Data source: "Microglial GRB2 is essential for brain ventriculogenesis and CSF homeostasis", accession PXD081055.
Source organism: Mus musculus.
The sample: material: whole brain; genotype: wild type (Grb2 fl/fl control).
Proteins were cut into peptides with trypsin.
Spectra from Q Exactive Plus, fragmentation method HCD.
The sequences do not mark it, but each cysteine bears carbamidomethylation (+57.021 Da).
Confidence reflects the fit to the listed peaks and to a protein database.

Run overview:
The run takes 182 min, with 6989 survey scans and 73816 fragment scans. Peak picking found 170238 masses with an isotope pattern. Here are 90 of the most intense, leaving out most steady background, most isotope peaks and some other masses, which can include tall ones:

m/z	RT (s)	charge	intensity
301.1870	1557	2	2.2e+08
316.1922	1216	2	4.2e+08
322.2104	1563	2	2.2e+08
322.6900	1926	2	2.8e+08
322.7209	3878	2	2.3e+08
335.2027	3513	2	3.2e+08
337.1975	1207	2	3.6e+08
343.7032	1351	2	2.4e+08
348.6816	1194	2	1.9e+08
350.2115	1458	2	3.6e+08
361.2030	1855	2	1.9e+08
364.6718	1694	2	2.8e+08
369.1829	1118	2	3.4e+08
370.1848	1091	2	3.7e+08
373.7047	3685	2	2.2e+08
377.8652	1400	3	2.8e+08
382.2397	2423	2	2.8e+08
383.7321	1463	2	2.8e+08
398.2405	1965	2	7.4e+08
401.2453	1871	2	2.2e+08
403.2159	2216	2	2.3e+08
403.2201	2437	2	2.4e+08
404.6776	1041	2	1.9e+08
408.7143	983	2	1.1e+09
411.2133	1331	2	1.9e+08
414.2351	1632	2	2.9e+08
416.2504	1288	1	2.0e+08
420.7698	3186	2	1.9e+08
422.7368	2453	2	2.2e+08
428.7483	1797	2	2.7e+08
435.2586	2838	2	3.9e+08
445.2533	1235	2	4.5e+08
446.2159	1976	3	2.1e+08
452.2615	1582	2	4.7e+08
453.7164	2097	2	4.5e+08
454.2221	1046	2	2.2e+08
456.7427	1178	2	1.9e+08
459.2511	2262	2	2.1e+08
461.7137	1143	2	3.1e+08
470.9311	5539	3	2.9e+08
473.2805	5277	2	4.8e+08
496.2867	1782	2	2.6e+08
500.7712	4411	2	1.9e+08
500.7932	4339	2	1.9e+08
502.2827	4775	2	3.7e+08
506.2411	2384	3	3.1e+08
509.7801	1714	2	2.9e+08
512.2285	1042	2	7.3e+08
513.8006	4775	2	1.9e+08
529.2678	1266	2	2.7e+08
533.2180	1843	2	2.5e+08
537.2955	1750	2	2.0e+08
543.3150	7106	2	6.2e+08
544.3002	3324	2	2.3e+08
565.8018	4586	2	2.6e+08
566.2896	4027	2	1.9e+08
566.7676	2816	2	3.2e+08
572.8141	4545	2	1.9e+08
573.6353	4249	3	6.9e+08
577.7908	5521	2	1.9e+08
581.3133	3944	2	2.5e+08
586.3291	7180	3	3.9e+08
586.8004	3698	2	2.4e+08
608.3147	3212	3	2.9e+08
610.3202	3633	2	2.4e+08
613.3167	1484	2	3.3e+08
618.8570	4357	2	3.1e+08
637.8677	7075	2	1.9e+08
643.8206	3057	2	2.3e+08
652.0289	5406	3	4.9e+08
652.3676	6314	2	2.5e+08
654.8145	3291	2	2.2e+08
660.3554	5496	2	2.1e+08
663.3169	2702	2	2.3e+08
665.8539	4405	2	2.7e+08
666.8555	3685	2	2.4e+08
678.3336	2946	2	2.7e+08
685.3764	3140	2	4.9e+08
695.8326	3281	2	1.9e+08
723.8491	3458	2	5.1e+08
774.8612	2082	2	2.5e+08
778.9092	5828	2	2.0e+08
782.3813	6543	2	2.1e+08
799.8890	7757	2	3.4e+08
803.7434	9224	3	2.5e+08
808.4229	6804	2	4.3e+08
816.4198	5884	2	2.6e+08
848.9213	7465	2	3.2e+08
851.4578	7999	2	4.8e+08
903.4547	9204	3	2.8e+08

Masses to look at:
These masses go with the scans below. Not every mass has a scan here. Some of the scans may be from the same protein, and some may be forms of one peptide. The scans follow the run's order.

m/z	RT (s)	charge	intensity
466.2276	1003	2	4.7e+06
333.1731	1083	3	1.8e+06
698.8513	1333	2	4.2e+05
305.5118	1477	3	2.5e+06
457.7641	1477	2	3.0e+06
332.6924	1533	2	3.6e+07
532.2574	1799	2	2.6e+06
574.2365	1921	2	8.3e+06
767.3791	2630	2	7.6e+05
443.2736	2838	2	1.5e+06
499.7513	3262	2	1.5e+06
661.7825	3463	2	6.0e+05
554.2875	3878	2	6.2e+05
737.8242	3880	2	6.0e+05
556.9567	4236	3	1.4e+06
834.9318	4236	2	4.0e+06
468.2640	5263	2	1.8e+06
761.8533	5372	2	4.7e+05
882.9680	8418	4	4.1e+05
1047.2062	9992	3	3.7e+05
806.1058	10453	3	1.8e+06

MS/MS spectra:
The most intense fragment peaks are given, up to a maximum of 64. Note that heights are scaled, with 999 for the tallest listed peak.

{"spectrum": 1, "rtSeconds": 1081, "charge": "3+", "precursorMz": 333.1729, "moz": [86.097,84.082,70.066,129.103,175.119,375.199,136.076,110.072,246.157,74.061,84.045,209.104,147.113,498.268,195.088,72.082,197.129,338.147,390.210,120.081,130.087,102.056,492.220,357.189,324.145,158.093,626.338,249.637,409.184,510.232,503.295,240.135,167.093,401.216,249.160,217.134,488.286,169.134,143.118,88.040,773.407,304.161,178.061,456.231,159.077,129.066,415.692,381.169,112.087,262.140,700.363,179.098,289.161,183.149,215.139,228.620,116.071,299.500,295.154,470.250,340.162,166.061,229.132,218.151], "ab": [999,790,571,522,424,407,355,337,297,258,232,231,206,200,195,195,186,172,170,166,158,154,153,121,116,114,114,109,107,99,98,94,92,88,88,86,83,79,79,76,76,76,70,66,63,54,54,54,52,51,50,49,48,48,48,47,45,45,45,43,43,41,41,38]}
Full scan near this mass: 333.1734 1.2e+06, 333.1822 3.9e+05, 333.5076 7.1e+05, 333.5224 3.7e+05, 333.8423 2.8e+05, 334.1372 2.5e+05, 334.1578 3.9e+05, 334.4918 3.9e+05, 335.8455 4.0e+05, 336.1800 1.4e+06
Ions assigned: [(175.12, "y1 +R"), (246.16, "y2 +A"), (375.20, "y3 +E"), (488.29, "y4 +L"), (209.10, "b2 +AH"), (338.15, "b3 +E"), (409.18, "b4 +A"), (510.23, "b5 +T"), (158.09, "y1-NH3"), (229.13, "y2-NH3"), (357.19, "y3-H2O"), (179.10, "y3-H2O(2+)"), (492.22, "b5-H2O"), (74.06, "Imm-T"), (84.05, "Imm-E-H2O"), (86.10, "Imm-L/I"), (102.06, "Imm-E"), (110.07, "Imm-H"), (112.09, "Imm-R-NH3")]
Interpretation: AHEATLEAR (high)
Source protein: ELKS/Rab6-interacting/CAST family member 1 (Erc1, Q99MI1)

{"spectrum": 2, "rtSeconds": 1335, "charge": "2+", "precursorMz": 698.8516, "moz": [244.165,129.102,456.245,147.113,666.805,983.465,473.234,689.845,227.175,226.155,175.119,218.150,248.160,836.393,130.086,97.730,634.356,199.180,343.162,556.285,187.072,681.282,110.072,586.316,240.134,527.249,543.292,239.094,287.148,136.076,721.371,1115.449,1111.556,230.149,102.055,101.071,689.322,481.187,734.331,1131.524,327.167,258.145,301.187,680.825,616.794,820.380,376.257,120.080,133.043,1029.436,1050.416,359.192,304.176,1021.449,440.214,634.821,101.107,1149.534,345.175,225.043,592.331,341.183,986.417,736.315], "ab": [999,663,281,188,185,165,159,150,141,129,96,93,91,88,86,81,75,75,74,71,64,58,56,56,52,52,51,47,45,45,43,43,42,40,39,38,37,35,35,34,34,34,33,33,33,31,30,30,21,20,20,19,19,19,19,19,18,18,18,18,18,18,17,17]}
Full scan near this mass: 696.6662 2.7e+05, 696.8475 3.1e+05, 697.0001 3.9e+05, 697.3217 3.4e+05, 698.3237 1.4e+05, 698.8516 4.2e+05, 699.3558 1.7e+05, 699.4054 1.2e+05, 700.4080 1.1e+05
Ions assigned: [(147.11, "y1 +K"), (248.16, "y2 +T"), (376.26, "y3 +K"), (592.33, "y5 +SE"), (721.37, "y6 +E"), (836.39, "y7 +D"), (983.47, "y8 +F"), (1111.56, "y9 +K"), (556.29, "y9(2+)"), (187.07, "b2 +EG"), (1021.45, "b9"), (1149.53, "b10 +K"), (129.10, "y1-H2O"), (130.09, "y1-NH3"), (230.15, "y2-H2O"), (543.29, "b5-H2O"), (1131.52, "b10-H2O"), (616.79, "b11-H2O(2+)"), (102.06, "a1"), (258.15, "a3"), (689.85, "precursor-H2O(2+)"), (327.17, "internal-SEK-H2O"), (341.18, "internal-EKT-H2O"), (345.18, "internal-SEK"), (359.19, "internal-EKT"), (101.11, "Imm-K"), (120.08, "Imm-F")]
Interpretation: EGVKFDESEKTK (high)
Source protein: Endoplasmin (Hsp90b1, P08113)

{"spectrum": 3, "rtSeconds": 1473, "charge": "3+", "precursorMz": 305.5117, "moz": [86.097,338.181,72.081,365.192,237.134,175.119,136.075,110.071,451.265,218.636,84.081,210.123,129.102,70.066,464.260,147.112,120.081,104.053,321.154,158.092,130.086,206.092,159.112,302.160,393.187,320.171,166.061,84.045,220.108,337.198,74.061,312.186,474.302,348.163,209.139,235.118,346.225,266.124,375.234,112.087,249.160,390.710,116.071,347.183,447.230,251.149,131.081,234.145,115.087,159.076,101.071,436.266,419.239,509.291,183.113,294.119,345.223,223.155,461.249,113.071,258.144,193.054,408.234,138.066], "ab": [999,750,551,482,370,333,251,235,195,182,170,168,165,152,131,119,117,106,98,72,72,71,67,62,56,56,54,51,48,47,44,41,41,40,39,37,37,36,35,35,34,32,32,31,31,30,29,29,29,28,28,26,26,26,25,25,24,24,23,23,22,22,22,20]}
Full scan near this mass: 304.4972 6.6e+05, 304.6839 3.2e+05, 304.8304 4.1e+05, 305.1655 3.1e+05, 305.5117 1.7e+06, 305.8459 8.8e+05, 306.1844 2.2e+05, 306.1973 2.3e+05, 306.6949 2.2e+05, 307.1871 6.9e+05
Ions assigned: [(175.12, "y1 +R"), (338.18, "y2 +Y"), (451.27, "y3 +L"), (237.13, "b2 +VH"), (365.19, "b3 +Q"), (464.26, "b4 +V"), (158.09, "y1-NH3"), (320.17, "y2-H2O"), (321.15, "y2-NH3"), (347.18, "b3-H2O"), (348.16, "b3-NH3"), (447.23, "b4-NH3"), (209.14, "a2"), (337.20, "a3"), (436.27, "a4"), (266.12, "internal-HQ"), (72.08, "Imm-V"), (84.05, "Imm-Q-NH3"), (86.10, "Imm-L/I"), (101.07, "Imm-Q"), (110.07, "Imm-H"), (112.09, "Imm-R-NH3"), (136.08, "Imm-Y")]
Interpretation: VHQVLYR (high)
Source protein: Thiosulfate sulfurtransferase (Tst, P52196)

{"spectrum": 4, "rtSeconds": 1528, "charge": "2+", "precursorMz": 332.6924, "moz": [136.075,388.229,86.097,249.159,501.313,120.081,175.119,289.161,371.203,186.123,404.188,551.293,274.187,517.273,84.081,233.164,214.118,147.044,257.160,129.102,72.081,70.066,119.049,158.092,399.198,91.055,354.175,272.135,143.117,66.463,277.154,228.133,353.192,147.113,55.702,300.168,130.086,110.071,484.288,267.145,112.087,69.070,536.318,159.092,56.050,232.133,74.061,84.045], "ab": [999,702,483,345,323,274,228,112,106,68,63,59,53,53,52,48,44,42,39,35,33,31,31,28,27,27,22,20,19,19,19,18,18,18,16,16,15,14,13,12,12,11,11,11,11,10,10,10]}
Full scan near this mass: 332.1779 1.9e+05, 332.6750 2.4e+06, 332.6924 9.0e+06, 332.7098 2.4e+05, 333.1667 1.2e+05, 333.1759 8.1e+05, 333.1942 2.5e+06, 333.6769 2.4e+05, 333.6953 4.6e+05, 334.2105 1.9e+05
Ions assigned: [(147.11, "y1 +K"), (186.12, "b2 +KG"), (129.10, "y1-H2O"), (130.09, "y1-NH3"), (84.08, "Imm-K-NH3"), (120.08, "Imm-F")]
Interpretation: KGFAGGK (medium)
Source protein: Ubiquitin carboxyl-terminal hydrolase 21 (Usp21, Q9QZL6), if the peptide is right

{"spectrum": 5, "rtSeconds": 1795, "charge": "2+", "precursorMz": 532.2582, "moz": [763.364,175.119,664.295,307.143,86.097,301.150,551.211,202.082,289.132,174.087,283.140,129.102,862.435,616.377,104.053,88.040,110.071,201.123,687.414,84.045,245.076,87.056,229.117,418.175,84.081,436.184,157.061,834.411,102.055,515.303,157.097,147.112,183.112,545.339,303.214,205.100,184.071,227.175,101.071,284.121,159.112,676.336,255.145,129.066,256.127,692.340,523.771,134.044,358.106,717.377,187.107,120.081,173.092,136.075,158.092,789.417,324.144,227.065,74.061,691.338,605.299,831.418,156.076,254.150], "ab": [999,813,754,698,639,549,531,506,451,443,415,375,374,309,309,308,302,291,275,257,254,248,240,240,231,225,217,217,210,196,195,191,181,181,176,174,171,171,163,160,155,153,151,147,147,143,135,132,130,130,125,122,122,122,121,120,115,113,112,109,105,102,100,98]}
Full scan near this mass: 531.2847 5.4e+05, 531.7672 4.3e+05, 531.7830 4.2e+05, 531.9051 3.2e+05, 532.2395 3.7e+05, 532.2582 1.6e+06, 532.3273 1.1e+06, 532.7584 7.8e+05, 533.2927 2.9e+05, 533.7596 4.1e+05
Ions assigned: [(147.11, "y1 +K"), (307.14, "y2 +C"), (436.18, "y3 +E"), (551.21, "y4 +D"), (664.30, "y5 +I"), (763.36, "y6 +V"), (862.44, "y7 +V"), (202.08, "b2 +NS"), (301.15, "b3 +V"), (129.10, "y1-H2O"), (289.13, "y2-H2O"), (418.18, "y3-H2O"), (184.07, "b2-H2O"), (283.14, "b3-H2O"), (284.12, "b3-NH3"), (87.06, "a1"), (174.09, "a2"), (159.11, "internal-SV-CO"), (187.11, "internal-SV"), (201.12, "internal-ID-CO"), (227.07, "internal-DE-H2O"), (229.12, "internal-ID"), (245.08, "internal-DE"), (84.05, "Imm-E-H2O"), (84.08, "Imm-K-NH3"), (86.10, "Imm-L/I"), (88.04, "Imm-D"), (102.06, "Imm-E")]
Interpretation: NSVVIDECK (high)
Source protein: Excitatory amino acid transporter 2 (Slc1a2, P43006)

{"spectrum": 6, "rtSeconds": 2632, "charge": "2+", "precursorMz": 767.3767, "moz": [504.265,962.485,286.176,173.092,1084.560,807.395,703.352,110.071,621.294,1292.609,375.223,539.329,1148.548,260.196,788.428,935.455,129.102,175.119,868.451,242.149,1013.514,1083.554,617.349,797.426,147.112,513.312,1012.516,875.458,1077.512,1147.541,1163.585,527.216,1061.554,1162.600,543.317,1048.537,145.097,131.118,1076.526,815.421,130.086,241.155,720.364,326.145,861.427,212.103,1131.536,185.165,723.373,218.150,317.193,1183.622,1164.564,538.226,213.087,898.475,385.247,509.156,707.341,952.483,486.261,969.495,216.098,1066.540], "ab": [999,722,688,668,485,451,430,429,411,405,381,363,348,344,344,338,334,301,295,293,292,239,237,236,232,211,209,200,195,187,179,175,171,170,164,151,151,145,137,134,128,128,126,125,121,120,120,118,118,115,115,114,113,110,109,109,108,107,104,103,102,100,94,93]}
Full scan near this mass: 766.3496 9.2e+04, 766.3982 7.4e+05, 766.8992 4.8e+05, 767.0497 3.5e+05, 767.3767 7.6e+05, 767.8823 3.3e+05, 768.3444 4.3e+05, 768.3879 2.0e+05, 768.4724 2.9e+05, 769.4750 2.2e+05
Ions assigned: [(175.12, "y1 +R"), (621.29, "y6"), (720.36, "y7 +V"), (807.40, "y8 +S"), (935.46, "y9 +Q"), (1048.54, "y10 +L"), (1292.61, "y12 +ED"), (242.15, "b2 +LQ")]
Interpretation: LQEDLQSVSSGSQR (high)
Source protein: Diacylglycerol kinase iota (Dgki, D3YWQ0)
Probable second peptide in the scan: KPNTVSTSHSGSFTPNNPDLAK/3 at m/z 767.05, with y1 147.11, y2 218.15, y5 543.32, b8 815.42, y8 868.45, b9 952.48, y9 969.50

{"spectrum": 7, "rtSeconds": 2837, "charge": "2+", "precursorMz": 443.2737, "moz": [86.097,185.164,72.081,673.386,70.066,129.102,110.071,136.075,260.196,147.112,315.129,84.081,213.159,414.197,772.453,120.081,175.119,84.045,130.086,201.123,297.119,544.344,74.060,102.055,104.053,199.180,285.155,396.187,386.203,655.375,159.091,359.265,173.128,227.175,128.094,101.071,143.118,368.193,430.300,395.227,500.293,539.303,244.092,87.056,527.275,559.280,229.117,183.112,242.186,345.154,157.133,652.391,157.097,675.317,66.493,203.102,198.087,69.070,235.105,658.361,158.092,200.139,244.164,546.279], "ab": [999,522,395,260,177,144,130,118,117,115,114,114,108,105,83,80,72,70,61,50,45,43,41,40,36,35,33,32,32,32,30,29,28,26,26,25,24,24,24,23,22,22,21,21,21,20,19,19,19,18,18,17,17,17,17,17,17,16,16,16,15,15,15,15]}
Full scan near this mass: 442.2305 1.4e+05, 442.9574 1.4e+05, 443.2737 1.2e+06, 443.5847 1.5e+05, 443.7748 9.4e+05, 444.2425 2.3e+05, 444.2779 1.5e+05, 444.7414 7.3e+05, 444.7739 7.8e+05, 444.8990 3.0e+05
Ions assigned: [(147.11, "y1 +K"), (260.20, "y2 +L"), (359.27, "y3 +V"), (430.30, "y4 +A"), (544.34, "y5 +N"), (673.39, "y6 +E"), (772.45, "y7 +V"), (213.16, "b2 +LV"), (527.28, "b5 +ENA"), (129.10, "y1-H2O"), (130.09, "y1-NH3"), (242.19, "y2-H2O"), (655.38, "y6-H2O"), (185.16, "a2"), (201.12, "internal-VE-CO"), (229.12, "internal-VE"), (244.09, "internal-EN"), (285.16, "internal-NAV"), (297.12, "internal-ENA-H2O"), (315.13, "internal-ENA"), (414.20, "internal-VENA"), (72.08, "Imm-V"), (84.05, "Imm-E-H2O"), (84.08, "Imm-K-NH3"), (86.10, "Imm-L/I"), (87.06, "Imm-N"), (102.06, "Imm-E")]
Interpretation: LVENAVLK (high)
Source protein: A-kinase anchor protein 7 isoform alpha (Akap7, O55074)

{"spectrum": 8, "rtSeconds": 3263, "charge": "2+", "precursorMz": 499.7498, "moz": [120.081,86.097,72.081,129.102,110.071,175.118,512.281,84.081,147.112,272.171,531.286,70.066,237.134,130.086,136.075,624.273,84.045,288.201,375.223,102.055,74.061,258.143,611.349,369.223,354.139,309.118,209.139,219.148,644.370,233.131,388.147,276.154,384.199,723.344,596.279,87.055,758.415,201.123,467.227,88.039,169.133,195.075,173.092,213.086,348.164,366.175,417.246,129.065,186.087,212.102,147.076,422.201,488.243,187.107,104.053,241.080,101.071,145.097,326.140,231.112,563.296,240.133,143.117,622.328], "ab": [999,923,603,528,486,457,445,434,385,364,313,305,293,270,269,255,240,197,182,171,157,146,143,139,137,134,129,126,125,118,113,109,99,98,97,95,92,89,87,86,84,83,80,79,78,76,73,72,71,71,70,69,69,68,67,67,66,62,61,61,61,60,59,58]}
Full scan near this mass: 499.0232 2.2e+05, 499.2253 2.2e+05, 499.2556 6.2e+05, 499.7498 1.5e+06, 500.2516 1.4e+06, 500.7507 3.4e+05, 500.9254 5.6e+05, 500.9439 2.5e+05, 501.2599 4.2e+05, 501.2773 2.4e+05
Ions assigned: [(147.11, "y1 +K"), (276.15, "y2 +E"), (375.22, "y3 +V"), (512.28, "y4 +H"), (611.35, "y5 +V"), (758.42, "y6 +F"), (241.08, "b2 +(-17.03)-QE"), (388.15, "b3 +F"), (624.27, "b5 +VH"), (723.34, "b6 +V"), (129.10, "y1-H2O"), (130.09, "y1-NH3"), (258.14, "y2-H2O"), (84.05, "a1"), (213.09, "a2"), (596.28, "a5"), (348.16, "internal-HVE-H2O"), (366.18, "internal-HVE"), (384.20, "internal-FVH"), (72.08, "Imm-V"), (84.08, "Imm-K-NH3"), (101.07, "Imm-Q"), (102.06, "Imm-E"), (110.07, "Imm-H"), (120.08, "Imm-F")]
Interpretation: (-17.03)-QEFVHVEK (high)
Source protein: ArfGAP with dual PH domains 1 (Adap1, E9PY16)

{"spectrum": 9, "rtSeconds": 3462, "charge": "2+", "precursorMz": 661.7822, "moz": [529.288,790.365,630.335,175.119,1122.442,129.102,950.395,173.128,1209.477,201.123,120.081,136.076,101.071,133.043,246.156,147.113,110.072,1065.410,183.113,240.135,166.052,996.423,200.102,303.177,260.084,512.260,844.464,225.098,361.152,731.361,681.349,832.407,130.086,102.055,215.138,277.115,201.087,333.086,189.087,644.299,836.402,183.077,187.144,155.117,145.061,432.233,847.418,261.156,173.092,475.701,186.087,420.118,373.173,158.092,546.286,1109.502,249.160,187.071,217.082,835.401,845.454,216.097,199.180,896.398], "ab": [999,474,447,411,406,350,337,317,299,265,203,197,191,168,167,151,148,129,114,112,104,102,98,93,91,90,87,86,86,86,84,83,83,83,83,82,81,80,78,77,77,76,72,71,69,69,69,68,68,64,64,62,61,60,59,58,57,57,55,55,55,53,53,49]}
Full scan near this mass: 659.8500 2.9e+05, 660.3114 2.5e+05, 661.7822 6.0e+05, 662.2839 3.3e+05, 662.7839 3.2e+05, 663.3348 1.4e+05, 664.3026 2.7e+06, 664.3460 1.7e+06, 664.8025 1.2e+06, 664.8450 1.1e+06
Ions assigned: [(175.12, "y1 +R"), (246.16, "y2 +A"), (432.23, "y3 +W"), (529.29, "y4 +P"), (630.34, "y5 +T"), (790.37, "y6 +C"), (950.40, "y7 +C"), (475.70, "y7(2+)"), (1122.44, "y9 +GD"), (1209.48, "y10 +S"), (201.12, "b2 +LS"), (373.17, "b4 +GD"), (158.09, "y1-NH3"), (512.26, "y4-NH3"), (183.11, "b2-H2O"), (240.14, "b3-H2O"), (173.13, "a2"), (145.06, "internal-SG"), (333.09, "internal-GDC"), (420.12, "internal-SGDC"), (133.04, "Imm-C(cam)")]
Interpretation: LSGDCCTPWAR (high)
Source protein: Leucine-rich repeat-containing protein 7 (Lrrc7, Q80TE7)

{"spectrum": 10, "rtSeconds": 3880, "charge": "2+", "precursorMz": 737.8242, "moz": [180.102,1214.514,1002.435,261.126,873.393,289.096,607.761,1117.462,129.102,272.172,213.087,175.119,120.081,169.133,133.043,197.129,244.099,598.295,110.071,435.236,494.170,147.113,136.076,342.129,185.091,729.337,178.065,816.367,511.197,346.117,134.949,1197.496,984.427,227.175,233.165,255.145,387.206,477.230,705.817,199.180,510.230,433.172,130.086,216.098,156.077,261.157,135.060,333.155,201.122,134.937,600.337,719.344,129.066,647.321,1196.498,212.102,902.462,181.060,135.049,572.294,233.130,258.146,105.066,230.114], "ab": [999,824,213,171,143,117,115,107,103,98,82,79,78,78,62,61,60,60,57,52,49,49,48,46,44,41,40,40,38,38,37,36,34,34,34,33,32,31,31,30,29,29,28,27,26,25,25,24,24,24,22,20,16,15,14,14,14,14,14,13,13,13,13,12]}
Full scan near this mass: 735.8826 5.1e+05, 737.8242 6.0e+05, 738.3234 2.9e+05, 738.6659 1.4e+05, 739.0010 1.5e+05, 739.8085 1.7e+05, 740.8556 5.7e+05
Ions assigned: [(175.12, "y1 +R"), (272.17, "y2 +P"), (435.24, "y3 +Y"), (598.30, "y4 +Y"), (729.34, "y5 +M"), (816.37, "y6 +S"), (873.39, "y7 +G"), (1002.44, "y8 +E"), (1117.46, "y9 +D"), (1214.51, "y10 +P"), (607.76, "y10(2+)"), (261.13, "b2 +LM(+15.99)"), (255.15, "y2-NH3"), (984.43, "y8-H2O"), (1196.50, "y10-H2O"), (1197.50, "y10-NH3"), (197.13, "b2-CH4SO"), (233.13, "a2"), (705.82, "precursor-CH4SO(2+)"), (185.09, "internal-PD-CO"), (213.09, "internal-PD"), (342.13, "internal-PDE"), (136.08, "Imm-Y")]
Interpretation: LM(+15.99)PDEGSMYYPR (high)
Source protein: Ganglioside-induced differentiation-associated protein 1 (Gdap1, O88741)

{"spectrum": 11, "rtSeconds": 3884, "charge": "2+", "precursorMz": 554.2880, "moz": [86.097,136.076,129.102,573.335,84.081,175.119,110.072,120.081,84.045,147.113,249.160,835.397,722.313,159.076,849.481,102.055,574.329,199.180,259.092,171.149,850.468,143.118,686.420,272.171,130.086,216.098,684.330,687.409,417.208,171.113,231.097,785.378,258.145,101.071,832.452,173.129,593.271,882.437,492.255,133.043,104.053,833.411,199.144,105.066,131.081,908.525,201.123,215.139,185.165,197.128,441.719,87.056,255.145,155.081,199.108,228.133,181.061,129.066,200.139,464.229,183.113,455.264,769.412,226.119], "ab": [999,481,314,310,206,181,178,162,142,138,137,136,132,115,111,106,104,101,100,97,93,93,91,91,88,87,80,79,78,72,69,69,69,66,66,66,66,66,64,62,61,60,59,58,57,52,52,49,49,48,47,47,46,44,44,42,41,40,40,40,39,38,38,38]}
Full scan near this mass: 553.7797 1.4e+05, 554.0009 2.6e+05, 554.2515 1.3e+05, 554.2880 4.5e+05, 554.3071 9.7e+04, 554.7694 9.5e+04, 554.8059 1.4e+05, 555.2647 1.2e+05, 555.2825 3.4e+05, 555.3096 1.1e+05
Ions assigned: [(175.12, "y1 +R"), (272.17, "y2 +P"), (573.34, "y5 +STL"), (686.42, "y6 +I"), (849.48, "y7 +Y"), (259.09, "b2 +EE"), (255.15, "y2-NH3"), (832.45, "y7-NH3"), (102.06, "a1"), (231.10, "a2"), (84.05, "Imm-E-H2O"), (86.10, "Imm-L/I"), (136.08, "Imm-Y")]
Interpretation: EEYISTLPR (high)
Source protein: Rho GTPase-activating protein 5 (Arhgap5, P97393)

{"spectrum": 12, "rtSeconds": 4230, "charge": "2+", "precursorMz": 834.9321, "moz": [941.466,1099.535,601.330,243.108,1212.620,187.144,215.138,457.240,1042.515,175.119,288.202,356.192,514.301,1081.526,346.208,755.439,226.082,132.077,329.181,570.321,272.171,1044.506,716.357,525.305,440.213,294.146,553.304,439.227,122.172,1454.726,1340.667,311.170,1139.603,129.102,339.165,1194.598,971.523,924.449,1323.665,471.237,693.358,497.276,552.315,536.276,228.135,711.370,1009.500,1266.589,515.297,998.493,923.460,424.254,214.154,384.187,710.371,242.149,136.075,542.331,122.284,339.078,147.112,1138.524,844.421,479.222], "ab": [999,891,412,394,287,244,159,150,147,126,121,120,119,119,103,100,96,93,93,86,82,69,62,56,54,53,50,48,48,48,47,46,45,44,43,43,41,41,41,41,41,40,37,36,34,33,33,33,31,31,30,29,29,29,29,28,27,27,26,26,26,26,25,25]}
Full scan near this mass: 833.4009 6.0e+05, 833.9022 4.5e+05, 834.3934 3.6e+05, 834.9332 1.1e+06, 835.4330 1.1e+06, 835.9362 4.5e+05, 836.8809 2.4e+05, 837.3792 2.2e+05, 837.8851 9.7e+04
Ions assigned: [(175.12, "y1 +R"), (288.20, "y2 +L"), (514.30, "y4 +PE"), (601.33, "y5 +S"), (716.36, "y6 +D"), (844.42, "y7 +Q"), (941.47, "y8 +P"), (471.24, "y8(2+)"), (1042.52, "y9 +T"), (1099.54, "y10 +G"), (1212.62, "y11 +L"), (1340.67, "y12 +Q"), (1454.73, "y13 +N"), (215.14, "b2 +TL"), (329.18, "b3 +N"), (457.24, "b4 +Q"), (570.32, "b5 +L"), (923.46, "y8-H2O"), (924.45, "y8-NH3"), (1081.53, "y10-H2O"), (311.17, "b3-H2O"), (439.23, "b4-H2O"), (440.21, "b4-NH3"), (552.32, "b5-H2O"), (711.37, "b7-NH3"), (187.14, "a2"), (542.33, "a5"), (214.15, "internal-QL-CO"), (228.14, "internal-LN"), (242.15, "internal-QL"), (243.11, "internal-NQ"), (356.19, "internal-LNQ"), (384.19, "internal-GTPQ")]
Interpretation: TLNQLGTPQDSPELR (high)
Source protein: Syntaxin-7 (Stx7, O70439)

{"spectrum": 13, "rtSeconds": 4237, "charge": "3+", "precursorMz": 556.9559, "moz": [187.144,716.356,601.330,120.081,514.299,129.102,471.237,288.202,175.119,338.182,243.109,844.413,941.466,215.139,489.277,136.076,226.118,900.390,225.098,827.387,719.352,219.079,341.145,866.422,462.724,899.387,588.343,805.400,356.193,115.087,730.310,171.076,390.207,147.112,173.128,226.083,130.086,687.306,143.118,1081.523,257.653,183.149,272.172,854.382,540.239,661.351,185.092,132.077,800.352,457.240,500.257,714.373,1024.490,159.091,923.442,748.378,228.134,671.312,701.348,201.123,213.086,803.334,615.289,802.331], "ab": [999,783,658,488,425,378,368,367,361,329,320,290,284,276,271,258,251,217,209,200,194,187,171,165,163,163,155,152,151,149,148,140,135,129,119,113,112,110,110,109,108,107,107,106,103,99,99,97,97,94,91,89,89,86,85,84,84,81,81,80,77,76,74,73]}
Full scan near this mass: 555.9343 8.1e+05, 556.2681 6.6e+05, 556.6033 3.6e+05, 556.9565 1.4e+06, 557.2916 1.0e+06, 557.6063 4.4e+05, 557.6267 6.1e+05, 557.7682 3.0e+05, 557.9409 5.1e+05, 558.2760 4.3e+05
Same neutral mass as scan 12, in a different charge state and at about the same time. The peaks in common include scan 12's y1, y2, y4, y5, y6, y7, y8 and y8(2+).
Ions assigned: [(175.12, "y1 +R"), (288.20, "y2 +L"), (514.30, "y4 +PE"), (257.65, "y4(2+)"), (601.33, "y5 +S"), (716.36, "y6 +D"), (844.41, "y7 +Q"), (941.47, "y8 +P"), (471.24, "y8(2+)"), (215.14, "b2 +TL"), (457.24, "b4 +NQ"), (827.39, "y7-NH3"), (462.72, "y8-NH3(2+)"), (1081.52, "y10-H2O"), (719.35, "y13-NH3(2+)"), (187.14, "a2"), (185.09, "internal-SP"), (226.12, "internal-PQ"), (228.13, "internal-LN"), (243.11, "internal-NQ"), (341.15, "internal-PQD"), (356.19, "internal-LNQ")]
Interpretation: TLNQLGTPQDSPELR (high)
Source protein: Syntaxin-7 (Stx7, O70439)

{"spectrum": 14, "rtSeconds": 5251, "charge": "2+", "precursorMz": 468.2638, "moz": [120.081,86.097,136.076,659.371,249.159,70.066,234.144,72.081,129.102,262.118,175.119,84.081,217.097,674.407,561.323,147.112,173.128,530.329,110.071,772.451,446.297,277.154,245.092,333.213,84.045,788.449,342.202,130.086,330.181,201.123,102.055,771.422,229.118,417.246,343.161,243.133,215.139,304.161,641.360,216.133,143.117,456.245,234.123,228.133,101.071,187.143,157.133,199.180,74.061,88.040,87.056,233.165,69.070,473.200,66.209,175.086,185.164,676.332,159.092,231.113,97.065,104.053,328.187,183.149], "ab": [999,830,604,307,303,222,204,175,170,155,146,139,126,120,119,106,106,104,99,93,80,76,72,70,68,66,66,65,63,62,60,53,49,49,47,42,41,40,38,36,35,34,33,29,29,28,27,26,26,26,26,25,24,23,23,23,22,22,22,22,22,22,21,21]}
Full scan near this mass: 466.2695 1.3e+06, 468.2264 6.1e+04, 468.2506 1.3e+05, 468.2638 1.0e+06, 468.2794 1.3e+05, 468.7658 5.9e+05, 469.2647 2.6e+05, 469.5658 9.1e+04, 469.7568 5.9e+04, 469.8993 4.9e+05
Ions assigned: [(147.11, "y1 +K"), (234.14, "y2 +S"), (333.21, "y3 +V"), (446.30, "y4 +L"), (561.32, "y5 +D"), (674.41, "y6 +I"), (788.45, "y7 +N"), (262.12, "b2 +FN"), (129.10, "y1-H2O"), (130.09, "y1-NH3"), (216.13, "y2-H2O"), (215.14, "y4-NH3(2+)"), (771.42, "y7-NH3"), (245.09, "b2-NH3"), (473.20, "b4-NH3"), (234.12, "a2"), (201.12, "internal-ID-CO"), (228.13, "internal-NI"), (229.12, "internal-ID"), (328.19, "internal-DLV"), (342.20, "internal-IDL"), (343.16, "internal-NID"), (456.25, "internal-NIDL"), (72.08, "Imm-V"), (84.08, "Imm-K-NH3"), (86.10, "Imm-L/I"), (87.06, "Imm-N"), (88.04, "Imm-D"), (120.08, "Imm-F")]
Interpretation: FNIDLVSK (high)
Source protein: Rab proteins geranylgeranyltransferase component A 1 (Chm, Q9QXG2) (or a close relative)

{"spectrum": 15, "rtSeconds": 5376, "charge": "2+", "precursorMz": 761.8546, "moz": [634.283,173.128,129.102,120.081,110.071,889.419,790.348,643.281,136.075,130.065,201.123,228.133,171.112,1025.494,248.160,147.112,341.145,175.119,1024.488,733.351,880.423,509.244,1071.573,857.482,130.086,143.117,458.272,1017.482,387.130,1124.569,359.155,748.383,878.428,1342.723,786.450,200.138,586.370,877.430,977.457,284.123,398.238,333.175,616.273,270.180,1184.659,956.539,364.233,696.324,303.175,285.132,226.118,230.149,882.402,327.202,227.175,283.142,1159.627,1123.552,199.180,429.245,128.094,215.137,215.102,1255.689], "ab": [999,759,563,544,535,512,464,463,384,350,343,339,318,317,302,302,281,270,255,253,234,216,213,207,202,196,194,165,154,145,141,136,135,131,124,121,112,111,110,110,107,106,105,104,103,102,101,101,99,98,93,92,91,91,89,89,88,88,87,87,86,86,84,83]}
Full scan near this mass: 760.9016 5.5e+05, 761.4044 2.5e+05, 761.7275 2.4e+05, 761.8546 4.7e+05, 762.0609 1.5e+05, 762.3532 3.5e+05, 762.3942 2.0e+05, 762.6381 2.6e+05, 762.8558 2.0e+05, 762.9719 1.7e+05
Ions assigned: [(147.11, "y1 +K"), (248.16, "y2 +T"), (634.28, "y5 +PCE"), (733.35, "y6 +V"), (880.42, "y7 +F"), (1017.48, "y8 +H"), (509.24, "y8(2+)"), (215.10, "b2 +(+42.01)-AT"), (359.16, "b4 +SG"), (643.28, "b6 +FH"), (790.35, "b7 +F"), (889.42, "b8 +V"), (129.10, "y1-H2O"), (130.09, "y1-NH3"), (230.15, "y2-H2O"), (616.27, "y5-H2O"), (696.32, "y12-H2O(2+)"), (284.12, "b3-H2O"), (341.15, "b4-H2O"), (285.13, "internal-FH"), (387.13, "internal-PCE"), (110.07, "Imm-H"), (120.08, "Imm-F")]
Interpretation: (+42.01)-ATSGFHFVPCETK (high)
Source protein: Tetratricopeptide repeat protein 39B (Ttc39b, Q8BYY4)

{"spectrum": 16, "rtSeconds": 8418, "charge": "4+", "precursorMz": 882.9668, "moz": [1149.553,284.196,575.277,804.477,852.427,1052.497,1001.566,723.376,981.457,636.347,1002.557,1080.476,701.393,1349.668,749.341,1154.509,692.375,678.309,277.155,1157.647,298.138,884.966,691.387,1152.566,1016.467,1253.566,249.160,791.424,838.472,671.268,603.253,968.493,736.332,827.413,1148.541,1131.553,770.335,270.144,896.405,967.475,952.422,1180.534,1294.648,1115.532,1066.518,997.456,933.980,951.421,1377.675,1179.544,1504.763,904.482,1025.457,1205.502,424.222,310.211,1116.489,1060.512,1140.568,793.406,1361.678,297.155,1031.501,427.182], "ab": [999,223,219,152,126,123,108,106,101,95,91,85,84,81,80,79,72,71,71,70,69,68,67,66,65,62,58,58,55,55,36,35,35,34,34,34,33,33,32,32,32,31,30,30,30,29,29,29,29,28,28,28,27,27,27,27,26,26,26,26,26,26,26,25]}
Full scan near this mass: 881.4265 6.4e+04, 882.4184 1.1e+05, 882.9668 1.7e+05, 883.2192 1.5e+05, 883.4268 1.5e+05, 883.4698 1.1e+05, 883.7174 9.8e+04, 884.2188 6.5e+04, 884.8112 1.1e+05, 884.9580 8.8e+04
Ions assigned: [(636.35, "y6"), (723.38, "y7 +S"), (852.43, "y8 +E"), (981.46, "y9 +E"), (1052.50, "y10 +A"), (1149.55, "y11 +P"), (575.28, "y11(2+)"), (1349.67, "y13 +TV"), (284.20, "b3 +AVL"), (933.98, "b18(2+)"), (1131.55, "y11-H2O"), (838.47, "b9-H2O"), (968.49, "b19-H2O(2+)"), (298.14, "internal-PAE"), (427.18, "internal-PAEE")]
Interpretation: AVLITDGSVLKPDSDQQVSILTVPAEESGSFAVR (fairly high)
Source protein: Rab proteins geranylgeranyltransferase component A 1 (Chm, Q9QXG2)

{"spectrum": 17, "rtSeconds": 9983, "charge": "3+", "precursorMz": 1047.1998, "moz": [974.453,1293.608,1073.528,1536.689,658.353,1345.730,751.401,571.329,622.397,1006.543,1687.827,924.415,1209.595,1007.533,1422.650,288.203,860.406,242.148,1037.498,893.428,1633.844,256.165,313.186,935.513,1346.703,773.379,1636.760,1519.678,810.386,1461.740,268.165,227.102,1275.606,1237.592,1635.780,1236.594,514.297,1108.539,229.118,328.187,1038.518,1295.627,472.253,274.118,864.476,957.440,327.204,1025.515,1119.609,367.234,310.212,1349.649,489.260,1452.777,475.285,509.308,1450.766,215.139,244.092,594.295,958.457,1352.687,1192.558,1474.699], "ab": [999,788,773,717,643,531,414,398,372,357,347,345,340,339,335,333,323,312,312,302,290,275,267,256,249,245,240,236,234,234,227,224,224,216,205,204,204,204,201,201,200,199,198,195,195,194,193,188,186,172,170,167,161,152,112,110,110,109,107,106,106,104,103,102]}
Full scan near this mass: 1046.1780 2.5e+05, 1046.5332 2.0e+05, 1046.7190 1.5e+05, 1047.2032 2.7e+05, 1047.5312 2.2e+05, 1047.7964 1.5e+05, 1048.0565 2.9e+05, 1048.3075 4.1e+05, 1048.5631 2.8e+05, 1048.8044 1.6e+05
Ions assigned: [(288.20, "y2 +LR"), (514.30, "y4 +PE"), (658.35, "y6 +SG"), (773.38, "y7 +D"), (860.41, "y8 +S"), (974.45, "y9 +N"), (1073.53, "y10 +V"), (1236.59, "y11 +Y"), (1293.61, "y12 +G"), (1422.65, "y13 +E"), (1536.69, "y14 +N"), (1635.78, "y15 +V"), (1025.52, "y19(2+)"), (472.25, "b4"), (571.33, "b5 +V"), (957.44, "y9-NH3"), (1275.61, "y12-H2O"), (1519.68, "y14-NH3"), (1461.74, "y27-NH3(2+)"), (268.17, "b3-H2O"), (227.10, "internal-PE"), (244.09, "internal-NE"), (274.12, "internal-SW"), (310.21, "internal-PIV"), (327.20, "internal-IVN"), (367.23, "internal-GPIV"), (1237.59, "y11 iso1")]
Interpretation: VVSWVFSIAVFGPIVNEGYVNSDSGPELR selected as M+2 (fairly high)
Source protein: Synaptogyrin-3 (Syngr3, Q8R191)

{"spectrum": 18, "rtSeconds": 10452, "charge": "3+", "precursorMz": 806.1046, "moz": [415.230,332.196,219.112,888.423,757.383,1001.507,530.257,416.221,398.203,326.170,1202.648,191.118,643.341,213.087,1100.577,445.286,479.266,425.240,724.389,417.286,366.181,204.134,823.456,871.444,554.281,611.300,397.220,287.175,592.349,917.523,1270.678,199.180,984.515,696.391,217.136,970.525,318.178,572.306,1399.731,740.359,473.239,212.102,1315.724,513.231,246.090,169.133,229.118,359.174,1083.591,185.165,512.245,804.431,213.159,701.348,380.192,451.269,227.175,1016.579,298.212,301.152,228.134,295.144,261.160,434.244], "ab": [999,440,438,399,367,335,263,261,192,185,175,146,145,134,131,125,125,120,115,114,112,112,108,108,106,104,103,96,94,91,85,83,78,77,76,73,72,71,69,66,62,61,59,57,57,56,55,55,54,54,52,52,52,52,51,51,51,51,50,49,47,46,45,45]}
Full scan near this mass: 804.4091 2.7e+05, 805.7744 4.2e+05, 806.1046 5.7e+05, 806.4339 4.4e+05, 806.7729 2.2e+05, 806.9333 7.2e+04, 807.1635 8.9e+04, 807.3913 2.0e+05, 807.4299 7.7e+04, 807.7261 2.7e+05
Ions assigned: [(204.13, "y2 +GK"), (318.18, "y3 +N"), (415.23, "y4 +P"), (530.26, "y5 +D"), (643.34, "y6 +I"), (757.38, "y7 +N"), (888.42, "y8 +M"), (1001.51, "y9 +L"), (1100.58, "y10 +V"), (1270.68, "y12 +GL"), (1399.73, "y13 +E"), (219.11, "b2 +FA"), (332.20, "b3 +L"), (592.35, "b5 +IF"), (804.43, "b7 +PD"), (1016.58, "b9 +LV"), (1202.65, "b11 +EG"), (1315.72, "b12 +L"), (301.15, "y3-NH3"), (397.22, "y4-H2O"), (398.20, "y4-NH3"), (512.25, "y5-H2O"), (513.23, "y5-NH3"), (740.36, "y7-NH3"), (191.12, "a2"), (185.17, "internal-LV-CO"), (199.18, "internal-LI-CO"), (212.10, "internal-PN"), (213.09, "internal-PD"), (213.16, "internal-LV"), (227.18, "internal-LI"), (228.13, "internal-NI"), (229.12, "internal-DL"), (246.09, "internal-MN"), (261.16, "internal-IF"), (298.21, "internal-ALI"), (326.17, "internal-PDL"), (359.17, "internal-LMN"), (425.24, "internal-PDLV"), (473.24, "internal-IFPD"), (554.28, "internal-PDLVE"), (611.30, "internal-PDLVEG")]
Interpretation: FALIFPDLVEGLVLMNIDPNGK selected as M+1 (high)
Source protein: Protein NDRG4 (Ndrg4, Q8BTG7)

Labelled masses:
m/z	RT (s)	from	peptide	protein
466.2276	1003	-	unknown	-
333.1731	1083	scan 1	AHEATLEAR	Erc1
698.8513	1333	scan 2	EGVKFDESEKTK	Hsp90b1
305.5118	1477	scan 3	VHQVLYR	Tst
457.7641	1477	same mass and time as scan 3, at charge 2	VHQVLYR	Tst
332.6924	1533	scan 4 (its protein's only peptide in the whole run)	KGFAGGK (uncertain)	Usp21, if the peptide is right (rests on one peptide)
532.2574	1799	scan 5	NSVVIDECK	Slc1a2
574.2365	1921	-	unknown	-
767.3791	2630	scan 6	LQEDLQSVSSGSQR	Dgki
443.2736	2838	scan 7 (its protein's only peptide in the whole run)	LVENAVLK	Akap7 (rests on one peptide)
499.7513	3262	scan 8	(-17.03)-QEFVHVEK	Adap1
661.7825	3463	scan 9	LSGDCCTPWAR	Lrrc7
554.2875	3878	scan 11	EEYISTLPR	Arhgap5
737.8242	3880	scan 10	LM(+15.99)PDEGSMYYPR	Gdap1
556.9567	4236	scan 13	TLNQLGTPQDSPELR	Stx7
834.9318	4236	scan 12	TLNQLGTPQDSPELR	Stx7
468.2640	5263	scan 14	FNIDLVSK	Chm (or a close relative)
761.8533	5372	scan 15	(+42.01)-ATSGFHFVPCETK	Ttc39b
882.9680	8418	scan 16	AVLITDGSVLKPDSDQQVSILTVPAEESGSFAVR	Chm
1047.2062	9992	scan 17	VVSWVFSIAVFGPIVNEGYVNSDSGPELR selected as M+2	Syngr3
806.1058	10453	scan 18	FALIFPDLVEGLVLMNIDPNGK selected as M+1	Ndrg4

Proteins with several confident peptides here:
- Scans 14 and 16: 2 peptides of Rab proteins geranylgeranyltransferase component A 1 (Chm, Q9QXG2). These scans cover residues 239-246 and 467-500 of its 665 residues. 1 of the peptides could also come from a close relative.